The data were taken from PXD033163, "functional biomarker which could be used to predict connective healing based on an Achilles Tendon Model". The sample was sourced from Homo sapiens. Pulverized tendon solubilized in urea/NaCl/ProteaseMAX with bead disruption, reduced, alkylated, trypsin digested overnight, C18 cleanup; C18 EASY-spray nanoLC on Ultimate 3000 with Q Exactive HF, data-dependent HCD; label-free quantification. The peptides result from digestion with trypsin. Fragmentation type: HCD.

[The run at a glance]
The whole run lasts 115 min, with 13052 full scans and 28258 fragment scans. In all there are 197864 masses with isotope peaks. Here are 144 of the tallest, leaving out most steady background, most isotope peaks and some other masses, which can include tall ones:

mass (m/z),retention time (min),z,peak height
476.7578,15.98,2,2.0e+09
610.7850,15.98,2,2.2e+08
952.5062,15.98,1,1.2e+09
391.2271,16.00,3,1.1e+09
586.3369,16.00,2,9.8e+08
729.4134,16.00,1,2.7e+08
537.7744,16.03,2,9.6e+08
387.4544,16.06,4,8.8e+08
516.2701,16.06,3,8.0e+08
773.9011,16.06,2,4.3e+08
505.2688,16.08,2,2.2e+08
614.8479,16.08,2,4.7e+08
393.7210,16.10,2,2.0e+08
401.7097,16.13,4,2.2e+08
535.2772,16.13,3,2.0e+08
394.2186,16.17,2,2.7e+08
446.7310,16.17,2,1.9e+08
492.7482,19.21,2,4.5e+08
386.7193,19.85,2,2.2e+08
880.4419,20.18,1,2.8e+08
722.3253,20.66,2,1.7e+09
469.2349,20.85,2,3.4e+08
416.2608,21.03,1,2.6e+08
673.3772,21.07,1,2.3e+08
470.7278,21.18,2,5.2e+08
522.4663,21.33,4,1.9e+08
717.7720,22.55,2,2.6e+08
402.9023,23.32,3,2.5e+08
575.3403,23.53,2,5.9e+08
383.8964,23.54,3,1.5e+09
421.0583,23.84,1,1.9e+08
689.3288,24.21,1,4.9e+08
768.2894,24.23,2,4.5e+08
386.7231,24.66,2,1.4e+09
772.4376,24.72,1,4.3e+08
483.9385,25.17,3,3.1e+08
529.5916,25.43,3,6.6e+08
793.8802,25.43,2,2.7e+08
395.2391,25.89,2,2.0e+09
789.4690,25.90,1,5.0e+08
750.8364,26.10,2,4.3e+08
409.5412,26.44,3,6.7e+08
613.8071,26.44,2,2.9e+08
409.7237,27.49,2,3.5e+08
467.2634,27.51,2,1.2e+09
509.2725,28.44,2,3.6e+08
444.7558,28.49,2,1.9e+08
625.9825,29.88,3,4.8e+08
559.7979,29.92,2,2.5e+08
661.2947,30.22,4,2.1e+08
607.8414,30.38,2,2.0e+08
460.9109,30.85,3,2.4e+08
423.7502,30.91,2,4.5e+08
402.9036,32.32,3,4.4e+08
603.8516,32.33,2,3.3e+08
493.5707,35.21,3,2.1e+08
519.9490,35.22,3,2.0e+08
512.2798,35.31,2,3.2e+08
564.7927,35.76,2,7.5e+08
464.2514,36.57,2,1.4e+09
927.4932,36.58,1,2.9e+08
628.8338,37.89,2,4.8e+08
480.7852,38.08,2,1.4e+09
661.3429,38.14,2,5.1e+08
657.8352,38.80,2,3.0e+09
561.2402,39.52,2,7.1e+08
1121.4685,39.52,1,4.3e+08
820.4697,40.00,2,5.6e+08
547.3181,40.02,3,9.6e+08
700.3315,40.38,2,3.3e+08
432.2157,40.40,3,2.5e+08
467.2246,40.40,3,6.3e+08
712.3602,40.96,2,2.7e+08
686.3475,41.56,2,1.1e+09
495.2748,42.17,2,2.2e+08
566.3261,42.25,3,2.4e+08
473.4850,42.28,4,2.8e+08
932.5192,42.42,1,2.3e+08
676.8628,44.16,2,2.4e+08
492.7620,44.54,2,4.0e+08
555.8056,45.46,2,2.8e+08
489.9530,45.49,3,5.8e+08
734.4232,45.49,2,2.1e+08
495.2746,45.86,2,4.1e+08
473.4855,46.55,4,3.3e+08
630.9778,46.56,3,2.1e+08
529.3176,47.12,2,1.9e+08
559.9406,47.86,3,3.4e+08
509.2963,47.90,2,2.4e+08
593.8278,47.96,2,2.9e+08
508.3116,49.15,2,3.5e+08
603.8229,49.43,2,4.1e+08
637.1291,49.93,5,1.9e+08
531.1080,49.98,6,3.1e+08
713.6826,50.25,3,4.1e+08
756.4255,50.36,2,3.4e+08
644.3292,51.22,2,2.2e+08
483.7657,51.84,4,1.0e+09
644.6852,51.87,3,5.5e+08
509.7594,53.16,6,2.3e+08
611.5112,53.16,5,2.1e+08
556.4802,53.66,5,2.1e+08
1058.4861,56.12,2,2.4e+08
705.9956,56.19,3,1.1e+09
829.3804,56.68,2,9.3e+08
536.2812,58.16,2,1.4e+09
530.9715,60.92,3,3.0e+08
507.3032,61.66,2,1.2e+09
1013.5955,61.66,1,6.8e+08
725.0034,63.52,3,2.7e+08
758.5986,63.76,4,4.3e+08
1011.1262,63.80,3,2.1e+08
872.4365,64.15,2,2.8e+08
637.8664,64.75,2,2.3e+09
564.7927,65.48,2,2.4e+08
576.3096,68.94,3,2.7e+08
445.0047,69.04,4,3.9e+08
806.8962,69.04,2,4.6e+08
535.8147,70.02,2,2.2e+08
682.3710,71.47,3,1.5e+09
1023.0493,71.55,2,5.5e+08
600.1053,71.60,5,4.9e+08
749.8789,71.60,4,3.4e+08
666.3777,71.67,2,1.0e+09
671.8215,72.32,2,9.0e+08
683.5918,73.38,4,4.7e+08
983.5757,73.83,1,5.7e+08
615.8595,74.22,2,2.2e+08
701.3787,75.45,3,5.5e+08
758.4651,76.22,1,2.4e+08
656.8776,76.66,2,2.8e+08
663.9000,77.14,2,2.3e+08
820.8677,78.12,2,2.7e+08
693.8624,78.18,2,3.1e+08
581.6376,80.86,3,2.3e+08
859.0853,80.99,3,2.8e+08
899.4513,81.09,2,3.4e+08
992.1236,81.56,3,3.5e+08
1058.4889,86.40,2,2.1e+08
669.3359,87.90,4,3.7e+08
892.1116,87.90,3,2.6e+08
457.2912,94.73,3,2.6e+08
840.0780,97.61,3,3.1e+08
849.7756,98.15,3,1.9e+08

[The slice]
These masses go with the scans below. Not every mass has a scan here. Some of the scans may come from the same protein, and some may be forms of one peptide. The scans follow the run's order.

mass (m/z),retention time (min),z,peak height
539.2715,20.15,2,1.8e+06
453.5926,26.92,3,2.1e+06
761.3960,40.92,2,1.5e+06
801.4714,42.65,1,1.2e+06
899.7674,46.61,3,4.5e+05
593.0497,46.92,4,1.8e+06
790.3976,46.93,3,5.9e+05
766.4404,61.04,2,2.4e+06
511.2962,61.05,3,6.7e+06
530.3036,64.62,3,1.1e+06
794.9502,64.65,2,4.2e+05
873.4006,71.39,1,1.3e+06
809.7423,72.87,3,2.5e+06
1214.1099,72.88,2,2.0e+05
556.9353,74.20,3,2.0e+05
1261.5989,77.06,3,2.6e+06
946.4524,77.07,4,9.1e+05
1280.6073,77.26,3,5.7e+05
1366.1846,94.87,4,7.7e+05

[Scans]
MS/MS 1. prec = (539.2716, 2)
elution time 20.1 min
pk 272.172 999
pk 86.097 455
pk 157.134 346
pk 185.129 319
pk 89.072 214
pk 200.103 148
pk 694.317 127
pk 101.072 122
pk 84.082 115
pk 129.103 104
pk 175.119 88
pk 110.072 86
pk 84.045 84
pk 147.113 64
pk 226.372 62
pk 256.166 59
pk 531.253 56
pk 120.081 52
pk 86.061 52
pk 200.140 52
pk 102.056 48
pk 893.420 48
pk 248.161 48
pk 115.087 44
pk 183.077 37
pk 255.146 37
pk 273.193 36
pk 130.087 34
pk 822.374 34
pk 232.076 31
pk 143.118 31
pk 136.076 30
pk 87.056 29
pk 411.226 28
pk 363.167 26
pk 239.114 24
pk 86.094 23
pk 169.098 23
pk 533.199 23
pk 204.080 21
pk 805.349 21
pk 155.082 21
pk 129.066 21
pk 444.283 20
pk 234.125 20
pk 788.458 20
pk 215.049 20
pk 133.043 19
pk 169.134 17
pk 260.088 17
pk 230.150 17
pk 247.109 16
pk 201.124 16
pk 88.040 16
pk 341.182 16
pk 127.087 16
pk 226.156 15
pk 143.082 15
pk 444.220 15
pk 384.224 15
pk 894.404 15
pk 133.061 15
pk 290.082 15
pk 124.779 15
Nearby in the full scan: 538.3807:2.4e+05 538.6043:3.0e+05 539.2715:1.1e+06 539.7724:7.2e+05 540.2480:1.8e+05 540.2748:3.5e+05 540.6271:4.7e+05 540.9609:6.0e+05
Hits:
1. ALAQYSGDPR 99%
Peaks accounted for: 175.119 -> y_1, 272.172 -> y_2, 444.220 -> y_4, 531.253 -> y_5, 694.317 -> y_6, 822.374 -> y_7, 893.420 -> y_8, 185.129 -> b_2, 256.166 -> b_3, 384.224 -> b_4, 255.146 -> y_2-NH3, 805.349 -> y_7-NH3, 157.134 -> a_2, 200.103 -> int. AQ, 260.088 -> int. SGD, 363.167 -> int. AQY, 84.045 -> Q-NH3 immonium, 86.097 -> L/I immonium, 88.040 -> D immonium, 101.072 -> Q immonium, 136.076 -> Y immonium

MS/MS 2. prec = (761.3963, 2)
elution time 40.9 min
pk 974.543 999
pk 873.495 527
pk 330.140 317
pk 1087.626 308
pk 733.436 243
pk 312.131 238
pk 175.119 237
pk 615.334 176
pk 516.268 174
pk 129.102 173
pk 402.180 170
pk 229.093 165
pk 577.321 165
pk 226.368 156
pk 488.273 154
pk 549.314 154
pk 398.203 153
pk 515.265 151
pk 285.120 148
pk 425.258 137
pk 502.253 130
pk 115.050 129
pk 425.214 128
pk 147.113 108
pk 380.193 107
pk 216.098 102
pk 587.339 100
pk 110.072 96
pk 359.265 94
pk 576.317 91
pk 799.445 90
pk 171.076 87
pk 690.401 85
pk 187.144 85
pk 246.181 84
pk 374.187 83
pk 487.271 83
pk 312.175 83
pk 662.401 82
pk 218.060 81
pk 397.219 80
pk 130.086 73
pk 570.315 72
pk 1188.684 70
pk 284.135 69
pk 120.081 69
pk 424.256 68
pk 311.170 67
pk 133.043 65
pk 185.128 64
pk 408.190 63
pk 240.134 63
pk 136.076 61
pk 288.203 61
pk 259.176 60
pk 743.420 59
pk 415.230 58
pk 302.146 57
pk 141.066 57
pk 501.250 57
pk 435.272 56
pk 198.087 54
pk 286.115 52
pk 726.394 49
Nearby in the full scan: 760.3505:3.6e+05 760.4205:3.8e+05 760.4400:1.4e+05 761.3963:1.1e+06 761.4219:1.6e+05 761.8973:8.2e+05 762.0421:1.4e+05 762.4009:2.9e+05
Hits:
1. GGNTLTGM[Carbamidomethyl]ALNFIR 25%
Peaks accounted for: 175.119 -> y_1, 288.203 -> y_2, 435.272 -> y_3, 549.314 -> y_4, 662.401 -> y_5, 733.436 -> y_6, 115.050 -> b_2, 229.093 -> b_3, 330.140 -> b_4, 312.131 -> b_4-H2O, 425.214 -> b_5-H2O, 302.146 -> a_4, 120.081 -> F immonium

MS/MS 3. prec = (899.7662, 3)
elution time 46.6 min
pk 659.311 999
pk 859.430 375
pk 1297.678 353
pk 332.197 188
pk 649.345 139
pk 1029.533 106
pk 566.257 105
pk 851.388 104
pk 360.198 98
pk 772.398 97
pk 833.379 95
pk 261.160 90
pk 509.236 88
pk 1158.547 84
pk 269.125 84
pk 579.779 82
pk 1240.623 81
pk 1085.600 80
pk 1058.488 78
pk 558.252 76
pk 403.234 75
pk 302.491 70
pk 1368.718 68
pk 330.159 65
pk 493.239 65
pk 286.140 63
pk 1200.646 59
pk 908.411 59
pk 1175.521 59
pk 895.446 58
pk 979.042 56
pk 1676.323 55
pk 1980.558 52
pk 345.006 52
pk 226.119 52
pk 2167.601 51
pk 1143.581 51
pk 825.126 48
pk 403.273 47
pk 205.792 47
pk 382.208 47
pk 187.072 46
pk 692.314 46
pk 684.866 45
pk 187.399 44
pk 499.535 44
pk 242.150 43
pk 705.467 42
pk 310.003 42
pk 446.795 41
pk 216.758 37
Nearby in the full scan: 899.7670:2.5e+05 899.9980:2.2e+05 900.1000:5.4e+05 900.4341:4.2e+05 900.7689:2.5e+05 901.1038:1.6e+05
Hits:
1. GDIGPP[Oxidation]GP[Oxidation]QGPP[Oxidation]GPQGPNGLSIP[Oxidation]GEQGR 15%
2. GDIGP[Oxidation]P[Oxidation]GPQGPP[Oxidation]GPQGPNGLSIP[Oxidation]GEQGR 15%
Peaks accounted for, taking the likeliest candidate: 360.198 -> y_3, 659.311 -> y_6, 330.159 -> y_6²⁺, 772.398 -> y_7, 859.430 -> y_8, 1029.533 -> y_10, 1143.581 -> y_11, 1240.623 -> y_12, 895.446 -> y_18²⁺, 286.140 -> b_3, 851.388 -> b_9, 908.411 -> b_10, 1175.521 -> b_13, 833.379 -> b_9-H2O, 187.072 -> int. GE, 226.119 -> int. PQ, 269.125 -> int. GPN, 382.208 -> int. PNGL, 493.239 -> int. PP[Oxidation]GPQ, 509.236 -> int. PP[Oxidation]GP[Oxidation]Q, 566.257 -> int. PP[Oxidation]GP[Oxidation]QG

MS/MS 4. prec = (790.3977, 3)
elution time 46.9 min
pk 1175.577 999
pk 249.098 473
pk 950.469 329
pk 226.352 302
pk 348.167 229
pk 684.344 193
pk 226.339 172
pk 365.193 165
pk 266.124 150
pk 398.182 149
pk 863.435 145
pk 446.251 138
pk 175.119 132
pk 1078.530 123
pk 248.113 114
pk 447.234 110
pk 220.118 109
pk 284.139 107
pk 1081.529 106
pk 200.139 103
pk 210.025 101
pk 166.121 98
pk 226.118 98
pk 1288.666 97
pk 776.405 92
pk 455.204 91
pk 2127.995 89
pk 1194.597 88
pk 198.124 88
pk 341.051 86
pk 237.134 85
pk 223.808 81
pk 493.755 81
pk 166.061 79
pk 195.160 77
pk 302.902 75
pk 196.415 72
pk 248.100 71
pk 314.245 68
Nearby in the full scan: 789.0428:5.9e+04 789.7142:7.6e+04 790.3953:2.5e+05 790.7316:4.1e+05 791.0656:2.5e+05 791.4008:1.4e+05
Hits:
1. QHVVYGPWNLPQSSYSHLTR 99%
Peaks accounted for: 175.119 -> y_1, 776.405 -> y_6, 863.435 -> y_7, 950.469 -> y_8, 1078.530 -> y_9, 1175.577 -> y_10, 1288.666 -> y_11, 266.124 -> b_2, 365.193 -> b_3, 684.344 -> b_6, 1081.529 -> b_9, 1194.597 -> b_10, 248.113 -> b_2-H2O, 249.098 -> b_2-NH3, 348.167 -> b_3-NH3, 446.251 -> b_4-H2O, 447.234 -> b_4-NH3, 198.124 -> int. PQ-CO, 226.118 -> int. PQ, 237.134 -> int. HV, 284.139 -> int. PW, 398.182 -> int. PWN, 455.204 -> int. GPWN

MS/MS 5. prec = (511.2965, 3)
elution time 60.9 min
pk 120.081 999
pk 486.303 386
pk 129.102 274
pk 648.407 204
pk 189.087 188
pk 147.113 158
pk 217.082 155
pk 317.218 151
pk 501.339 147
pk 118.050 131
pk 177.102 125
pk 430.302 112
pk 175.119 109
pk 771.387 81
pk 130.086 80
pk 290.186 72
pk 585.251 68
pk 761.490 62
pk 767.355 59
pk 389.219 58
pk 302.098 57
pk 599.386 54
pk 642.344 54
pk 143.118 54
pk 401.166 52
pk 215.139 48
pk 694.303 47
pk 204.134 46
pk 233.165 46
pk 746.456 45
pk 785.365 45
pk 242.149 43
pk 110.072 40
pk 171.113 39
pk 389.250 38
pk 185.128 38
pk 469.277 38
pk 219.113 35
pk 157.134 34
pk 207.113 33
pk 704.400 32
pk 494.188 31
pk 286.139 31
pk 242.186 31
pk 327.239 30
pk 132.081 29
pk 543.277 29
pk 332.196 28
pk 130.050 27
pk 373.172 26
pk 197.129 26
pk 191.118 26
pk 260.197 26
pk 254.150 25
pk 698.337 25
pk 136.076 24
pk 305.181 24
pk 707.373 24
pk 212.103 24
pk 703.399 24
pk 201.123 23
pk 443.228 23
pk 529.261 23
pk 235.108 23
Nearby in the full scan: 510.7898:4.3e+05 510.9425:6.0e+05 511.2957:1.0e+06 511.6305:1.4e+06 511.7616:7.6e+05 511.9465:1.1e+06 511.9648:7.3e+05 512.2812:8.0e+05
Hits:
1. LKDEGVELFAIGIK 99%
Peaks accounted for: 147.113 -> y_1, 260.197 -> y_2, 317.218 -> y_3, 430.302 -> y_4, 501.339 -> y_5, 648.407 -> y_6, 761.490 -> y_7, 242.186 -> b_2, 543.277 -> b_5, 642.344 -> b_6, 771.387 -> b_7, 129.102 -> y_1-H2O, 130.086 -> y_1-NH3, 486.303 -> y_9-H2O²⁺, 143.118 -> int. IG-CO, 157.134 -> int. AI-CO, 171.113 -> int. IG, 185.128 -> int. AI, 191.118 -> int. FA-CO, 219.113 -> int. FA, 242.149 -> int. AIG, 286.139 -> int. EGV, 302.098 -> int. DEG, 332.196 -> int. LFA, 373.172 -> int. KDE, 389.219 -> int. FAIG, 401.166 -> int. DEGV, 120.081 -> F immonium

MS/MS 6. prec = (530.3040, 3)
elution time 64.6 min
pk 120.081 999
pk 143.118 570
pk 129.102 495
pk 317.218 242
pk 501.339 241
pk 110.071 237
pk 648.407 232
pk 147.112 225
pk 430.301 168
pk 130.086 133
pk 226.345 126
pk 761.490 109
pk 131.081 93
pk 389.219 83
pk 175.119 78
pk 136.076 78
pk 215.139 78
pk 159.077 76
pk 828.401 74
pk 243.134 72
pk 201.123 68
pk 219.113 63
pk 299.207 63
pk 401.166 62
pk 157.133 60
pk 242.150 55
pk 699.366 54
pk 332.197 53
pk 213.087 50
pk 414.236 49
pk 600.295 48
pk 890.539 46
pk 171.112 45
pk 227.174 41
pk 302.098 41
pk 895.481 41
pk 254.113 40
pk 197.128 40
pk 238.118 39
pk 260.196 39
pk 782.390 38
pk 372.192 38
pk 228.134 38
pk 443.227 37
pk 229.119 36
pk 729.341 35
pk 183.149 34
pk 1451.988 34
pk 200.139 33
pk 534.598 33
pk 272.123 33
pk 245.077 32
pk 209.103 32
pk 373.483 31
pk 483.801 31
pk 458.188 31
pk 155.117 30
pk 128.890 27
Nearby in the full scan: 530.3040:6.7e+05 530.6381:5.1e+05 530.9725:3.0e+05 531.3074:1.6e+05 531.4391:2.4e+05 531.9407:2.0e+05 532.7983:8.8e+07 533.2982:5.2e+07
Compared with scan 5, this peptide measures about 57.02 Da heavier. The peaks in common include scan 5's y_1, y_2, y_3, y_4, y_5, y_6 and y_7. Shifted by that mass: scan 5's b_2 to 299.207, b_5 to 600.295, b_6 to 699.366, b_7 to 828.401.
Hits:
1. [Carbamidomethyl]-LKDEGVELFAIGIK 85%
Peaks accounted for: 147.112 -> y_1, 260.196 -> y_2, 317.218 -> y_3, 430.301 -> y_4, 501.339 -> y_5, 648.407 -> y_6, 761.490 -> y_7, 890.539 -> y_8, 171.112 -> b_1, 299.207 -> b_2, 414.236 -> b_3, 600.295 -> b_5, 699.366 -> b_6, 828.401 -> b_7, 129.102 -> y_1-H2O, 130.086 -> y_1-NH3, 143.118 -> a_1, 201.123 -> int. VE-CO, 215.139 -> int. EL-CO, 219.113 -> int. FA, 229.119 -> int. VE, 242.150 -> int. AIG, 243.134 -> int. EL, 245.077 -> int. DE, 302.098 -> int. DEG, 332.197 -> int. LFA, 389.219 -> int. FAIG, 401.166 -> int. DEGV, 120.081 -> F immonium

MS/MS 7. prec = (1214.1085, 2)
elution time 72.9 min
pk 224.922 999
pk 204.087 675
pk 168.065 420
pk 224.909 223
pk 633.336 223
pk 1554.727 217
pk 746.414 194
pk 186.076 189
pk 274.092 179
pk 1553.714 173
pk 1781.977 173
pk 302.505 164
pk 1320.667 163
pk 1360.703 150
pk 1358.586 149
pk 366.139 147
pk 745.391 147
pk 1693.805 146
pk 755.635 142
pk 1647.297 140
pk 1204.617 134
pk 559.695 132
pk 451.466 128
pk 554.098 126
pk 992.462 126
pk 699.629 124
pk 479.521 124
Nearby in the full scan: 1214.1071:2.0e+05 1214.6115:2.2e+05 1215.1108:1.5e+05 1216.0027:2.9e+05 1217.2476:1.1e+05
Hits:
1. KSAAFQIQSFDIVC[Carbamidomethyl]SPVWTSR 90%
Peaks accounted for: 745.391 -> y_6, 992.462 -> y_8, 1204.617 -> y_10, 1553.714 -> y_13, 633.336 -> b_6, 746.414 -> b_7, 1554.727 -> y_13 M+1

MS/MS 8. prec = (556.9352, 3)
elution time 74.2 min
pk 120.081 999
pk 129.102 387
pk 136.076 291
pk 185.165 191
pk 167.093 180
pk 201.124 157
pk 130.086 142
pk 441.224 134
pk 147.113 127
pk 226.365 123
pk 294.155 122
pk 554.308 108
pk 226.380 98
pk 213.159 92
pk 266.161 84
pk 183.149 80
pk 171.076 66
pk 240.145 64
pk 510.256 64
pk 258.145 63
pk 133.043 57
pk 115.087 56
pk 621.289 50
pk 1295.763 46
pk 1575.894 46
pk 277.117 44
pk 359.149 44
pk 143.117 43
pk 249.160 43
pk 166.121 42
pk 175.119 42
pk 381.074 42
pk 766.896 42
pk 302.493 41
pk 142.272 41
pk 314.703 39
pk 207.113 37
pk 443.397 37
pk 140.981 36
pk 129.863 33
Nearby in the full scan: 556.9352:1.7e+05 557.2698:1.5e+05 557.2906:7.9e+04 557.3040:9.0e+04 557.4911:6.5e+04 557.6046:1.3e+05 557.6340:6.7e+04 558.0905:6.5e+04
Hits:
1. [Carbamidomethyl]-HVFIVDDFESFEK 35%
Peaks accounted for: 147.113 -> y_1, 510.256 -> y_4, 294.155 -> b_2, 441.224 -> b_3, 554.308 -> b_4, 129.102 -> y_1-H2O, 130.086 -> y_1-NH3, 258.145 -> y_2-H2O, 621.289 -> y_5-H2O, 167.093 -> a_1, 266.161 -> a_2, 185.165 -> int. IV-CO, 213.159 -> int. IV, 277.117 -> int. FE, 120.081 -> F immonium

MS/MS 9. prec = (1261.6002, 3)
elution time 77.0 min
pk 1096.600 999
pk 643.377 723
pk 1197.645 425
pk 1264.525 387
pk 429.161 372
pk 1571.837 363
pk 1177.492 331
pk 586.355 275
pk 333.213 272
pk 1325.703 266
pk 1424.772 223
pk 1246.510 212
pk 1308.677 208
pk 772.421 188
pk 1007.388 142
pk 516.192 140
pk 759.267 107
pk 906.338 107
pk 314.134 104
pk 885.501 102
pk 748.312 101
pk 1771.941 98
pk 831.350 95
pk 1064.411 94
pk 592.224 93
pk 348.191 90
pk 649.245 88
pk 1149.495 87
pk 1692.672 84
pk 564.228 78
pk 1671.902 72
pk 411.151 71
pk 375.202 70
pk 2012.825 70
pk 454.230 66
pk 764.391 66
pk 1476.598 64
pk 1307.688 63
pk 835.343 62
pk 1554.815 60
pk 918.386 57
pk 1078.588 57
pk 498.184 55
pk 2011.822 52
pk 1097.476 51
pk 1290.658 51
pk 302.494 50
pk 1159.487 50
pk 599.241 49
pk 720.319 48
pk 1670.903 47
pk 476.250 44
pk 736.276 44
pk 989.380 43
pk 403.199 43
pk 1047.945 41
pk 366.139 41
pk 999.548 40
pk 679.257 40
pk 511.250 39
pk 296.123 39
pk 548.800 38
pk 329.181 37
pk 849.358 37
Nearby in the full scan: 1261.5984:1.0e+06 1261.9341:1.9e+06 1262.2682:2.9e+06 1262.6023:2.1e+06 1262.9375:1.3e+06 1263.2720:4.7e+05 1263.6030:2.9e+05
Hits:
1. GSETSHC[Carbamidomethyl]FTGLSPDTDYGVTVFVQTPNLEGPGVSVK 99%
Peaks accounted for: 333.213 -> y_3, 586.355 -> y_6, 643.377 -> y_7, 772.421 -> y_8, 885.501 -> y_9, 999.548 -> y_10, 1096.600 -> y_11, 548.800 -> y_11²⁺, 1197.645 -> y_12, 1325.703 -> y_13, 1424.772 -> y_14, 1571.837 -> y_15, 1670.903 -> y_16, 1771.941 -> y_17, 599.241 -> b_6, 759.267 -> b_7, 906.338 -> b_8, 1007.388 -> b_9, 1064.411 -> b_10, 1177.492 -> b_11, 1264.525 -> b_12, 1476.598 -> b_14, 1692.672 -> b_16, 2011.822 -> b_19, 1078.588 -> y_11-H2O, 1307.688 -> y_13-H2O, 1308.677 -> y_13-NH3, 1554.815 -> y_15-NH3, 989.380 -> b_9-H2O, 1159.487 -> b_11-H2O, 1246.510 -> b_12-H2O, 1047.945 -> b_20-H2O²⁺, 1097.476 -> b_21-H2O²⁺, 1149.495 -> a_11, 296.123 -> int. PDT-H2O, 314.134 -> int. PDT, 329.181 -> int. VQT, 348.191 -> int. TVF, 375.202 -> int. FVQ, 429.161 -> int. PDTD, 454.230 -> int. PNLE, 476.250 -> int. FVQT, 511.250 -> int. PNLEG, 592.224 -> int. PDTDY, 649.245 -> int. PDTDYG, 1671.902 -> y_16 M+1, 2012.825 -> b_19 M+1

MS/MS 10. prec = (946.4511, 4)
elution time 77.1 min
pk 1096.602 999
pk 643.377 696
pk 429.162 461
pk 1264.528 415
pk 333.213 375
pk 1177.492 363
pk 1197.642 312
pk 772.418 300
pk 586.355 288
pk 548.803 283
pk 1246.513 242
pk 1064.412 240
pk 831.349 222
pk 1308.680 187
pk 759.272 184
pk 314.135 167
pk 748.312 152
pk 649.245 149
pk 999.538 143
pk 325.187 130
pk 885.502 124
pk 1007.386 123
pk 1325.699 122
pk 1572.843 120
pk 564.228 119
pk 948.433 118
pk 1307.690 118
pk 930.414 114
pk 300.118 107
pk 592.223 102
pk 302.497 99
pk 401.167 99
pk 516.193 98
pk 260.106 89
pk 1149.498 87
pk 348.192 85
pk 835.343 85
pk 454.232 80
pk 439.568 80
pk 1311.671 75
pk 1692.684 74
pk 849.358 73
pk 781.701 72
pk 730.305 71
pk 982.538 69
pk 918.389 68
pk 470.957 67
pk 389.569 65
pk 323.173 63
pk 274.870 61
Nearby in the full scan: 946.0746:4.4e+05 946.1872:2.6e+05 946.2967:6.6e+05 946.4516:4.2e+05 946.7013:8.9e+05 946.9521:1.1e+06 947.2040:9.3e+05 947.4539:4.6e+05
Same neutral mass as scan 9, in a different charge state and at about the same time. Shared peaks include scan 9's y_7, y_8, y_9, y_10, y_11, y_11²⁺, y_12 and y_13.
Hits:
1. GSETSHC[Carbamidomethyl]FTGLSPDTDYGVTVFVQTPNLEGPGVSVK 90%
Peaks accounted for: 333.213 -> y_3, 586.355 -> y_6, 643.377 -> y_7, 772.418 -> y_8, 885.502 -> y_9, 999.538 -> y_10, 1096.602 -> y_11, 548.803 -> y_11²⁺, 1197.642 -> y_12, 1325.699 -> y_13, 759.272 -> b_7, 1007.386 -> b_9, 1064.412 -> b_10, 1177.492 -> b_11, 1264.528 -> b_12, 1692.684 -> b_16, 1307.690 -> y_13-H2O, 1308.680 -> y_13-NH3, 1246.513 -> b_12-H2O, 1149.498 -> a_11, 300.118 -> int. SPD, 314.135 -> int. PDT, 325.187 -> int. PNL, 348.192 -> int. TVF, 401.167 -> int. SPDT, 429.162 -> int. PDTD, 454.232 -> int. PNLE, 592.223 -> int. PDTDY, 649.245 -> int. PDTDYG

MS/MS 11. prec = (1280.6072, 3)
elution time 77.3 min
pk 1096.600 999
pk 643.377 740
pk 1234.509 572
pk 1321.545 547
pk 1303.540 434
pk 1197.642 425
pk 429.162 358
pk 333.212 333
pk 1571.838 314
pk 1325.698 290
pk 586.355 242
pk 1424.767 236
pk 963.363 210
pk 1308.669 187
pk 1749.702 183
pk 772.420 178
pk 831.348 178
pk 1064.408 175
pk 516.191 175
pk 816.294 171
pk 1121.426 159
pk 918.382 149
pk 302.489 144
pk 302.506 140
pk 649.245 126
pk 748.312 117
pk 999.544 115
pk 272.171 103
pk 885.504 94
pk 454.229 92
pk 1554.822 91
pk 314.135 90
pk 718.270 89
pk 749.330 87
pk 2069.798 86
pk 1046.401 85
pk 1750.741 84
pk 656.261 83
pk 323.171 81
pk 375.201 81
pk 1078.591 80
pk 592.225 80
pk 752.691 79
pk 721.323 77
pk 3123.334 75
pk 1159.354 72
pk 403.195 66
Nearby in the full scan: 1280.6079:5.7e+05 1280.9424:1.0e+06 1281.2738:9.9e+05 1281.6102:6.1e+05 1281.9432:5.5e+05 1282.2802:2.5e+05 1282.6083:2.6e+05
Hits:
1. [Carbamidomethyl]-GSETSHC[Carbamidomethyl]FTGLSPDTDYGVTVFVQTPNLEGPGVSVK 35%
2. GSETSH[Carbamidomethyl]C[Carbamidomethyl]FTGLSPDTDYGVTVFVQTPNLEGPGVSVK 25%
3. GSE[Carbamidomethyl]TSHC[Carbamidomethyl]FTGLSPDTDYGVTVFVQTPNLEGPGVSVK 5%
Peaks accounted for, taking the likeliest candidate: 333.212 -> y_3, 586.355 -> y_6, 643.377 -> y_7, 772.420 -> y_8, 885.504 -> y_9, 999.544 -> y_10, 1096.600 -> y_11, 1197.642 -> y_12, 1325.698 -> y_13, 1424.767 -> y_14, 1571.838 -> y_15, 656.261 -> b_6, 816.294 -> b_7, 963.363 -> b_8, 1064.408 -> b_9, 1121.426 -> b_10, 1234.509 -> b_11, 1321.545 -> b_12, 1749.702 -> b_16, 1078.591 -> y_11-H2O, 1308.669 -> y_13-NH3, 1554.822 -> y_15-NH3, 1046.401 -> b_9-H2O, 1303.540 -> b_12-H2O, 314.135 -> int. PDT, 375.201 -> int. FVQ, 429.162 -> int. PDTD, 454.229 -> int. PNLE, 592.225 -> int. PDTDY, 649.245 -> int. PDTDYG

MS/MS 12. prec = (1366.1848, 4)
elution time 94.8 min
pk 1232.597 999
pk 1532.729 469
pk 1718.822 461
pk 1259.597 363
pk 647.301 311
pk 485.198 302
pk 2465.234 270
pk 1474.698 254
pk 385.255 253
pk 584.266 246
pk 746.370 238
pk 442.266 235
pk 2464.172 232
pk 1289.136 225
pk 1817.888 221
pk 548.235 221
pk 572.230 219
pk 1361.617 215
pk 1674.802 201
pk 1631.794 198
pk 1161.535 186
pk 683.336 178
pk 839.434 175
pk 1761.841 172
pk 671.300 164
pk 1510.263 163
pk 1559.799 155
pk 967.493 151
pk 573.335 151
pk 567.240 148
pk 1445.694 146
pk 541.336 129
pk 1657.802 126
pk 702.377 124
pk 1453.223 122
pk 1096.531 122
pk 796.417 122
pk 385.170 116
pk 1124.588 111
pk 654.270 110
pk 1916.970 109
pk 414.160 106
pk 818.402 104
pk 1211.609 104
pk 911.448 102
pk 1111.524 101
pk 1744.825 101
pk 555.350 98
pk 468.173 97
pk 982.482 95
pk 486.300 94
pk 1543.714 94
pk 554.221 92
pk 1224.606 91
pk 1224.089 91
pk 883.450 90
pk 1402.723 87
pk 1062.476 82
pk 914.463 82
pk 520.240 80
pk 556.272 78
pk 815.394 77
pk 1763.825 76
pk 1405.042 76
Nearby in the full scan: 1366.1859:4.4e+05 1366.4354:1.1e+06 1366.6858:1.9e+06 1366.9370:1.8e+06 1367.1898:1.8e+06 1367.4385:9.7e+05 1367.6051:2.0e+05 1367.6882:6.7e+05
Hits: unknown

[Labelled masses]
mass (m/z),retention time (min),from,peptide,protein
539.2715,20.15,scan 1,ALAQYSGDPR,COL12A1
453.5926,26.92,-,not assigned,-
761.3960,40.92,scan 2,GGNTLTGM[Carbamidomethyl]ALNFIR (only a guess),"COL12A1, if the peptide is right"
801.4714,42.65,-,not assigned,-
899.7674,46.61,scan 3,GDIGPP[Oxidation]GP[Oxidation]QGPP[Oxidation]GPQGPNGLSIP[Oxidation]GEQGR (only a guess),"COL12A1, if the peptide is right"
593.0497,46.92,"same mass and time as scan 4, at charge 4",QHVVYGPWNLPQSSYSHLTR,ECM1
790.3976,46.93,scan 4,QHVVYGPWNLPQSSYSHLTR,ECM1
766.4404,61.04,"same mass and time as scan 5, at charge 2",LKDEGVELFAIGIK,COL12A1
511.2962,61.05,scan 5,LKDEGVELFAIGIK,COL12A1
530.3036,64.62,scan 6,[Carbamidomethyl]-LKDEGVELFAIGIK,COL12A1
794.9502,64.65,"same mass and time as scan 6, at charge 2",[Carbamidomethyl]-LKDEGVELFAIGIK,COL12A1
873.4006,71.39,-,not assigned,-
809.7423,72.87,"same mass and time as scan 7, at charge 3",KSAAFQIQSFDIVC[Carbamidomethyl]SPVWTSR,COL12A1
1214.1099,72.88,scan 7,KSAAFQIQSFDIVC[Carbamidomethyl]SPVWTSR,COL12A1
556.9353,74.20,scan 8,[Carbamidomethyl]-HVFIVDDFESFEK (only a guess),"COL12A1, if the peptide is right"
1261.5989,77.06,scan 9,GSETSHC[Carbamidomethyl]FTGLSPDTDYGVTVFVQTPNLEGPGVSVK,COL12A1
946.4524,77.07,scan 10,GSETSHC[Carbamidomethyl]FTGLSPDTDYGVTVFVQTPNLEGPGVSVK,COL12A1
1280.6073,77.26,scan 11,[Carbamidomethyl]-GSETSHC[Carbamidomethyl]FTGLSPDTDYGVTVFVQTPNLEGPGVSVK (only a guess),"COL12A1, if the peptide is right"
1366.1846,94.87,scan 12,not assigned,-

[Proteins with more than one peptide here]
- Scans 1, 5, 6, 7, 9 and 10: 4 peptides of Collagen alpha-1(XII) chain (COL12A1, Q99715). These scans cover residues 1239-1248, 1323-1336, 2252-2287 and 2697-2717 of its 3063 residues. Scans 2, 3, 8 and 11 may belong here too.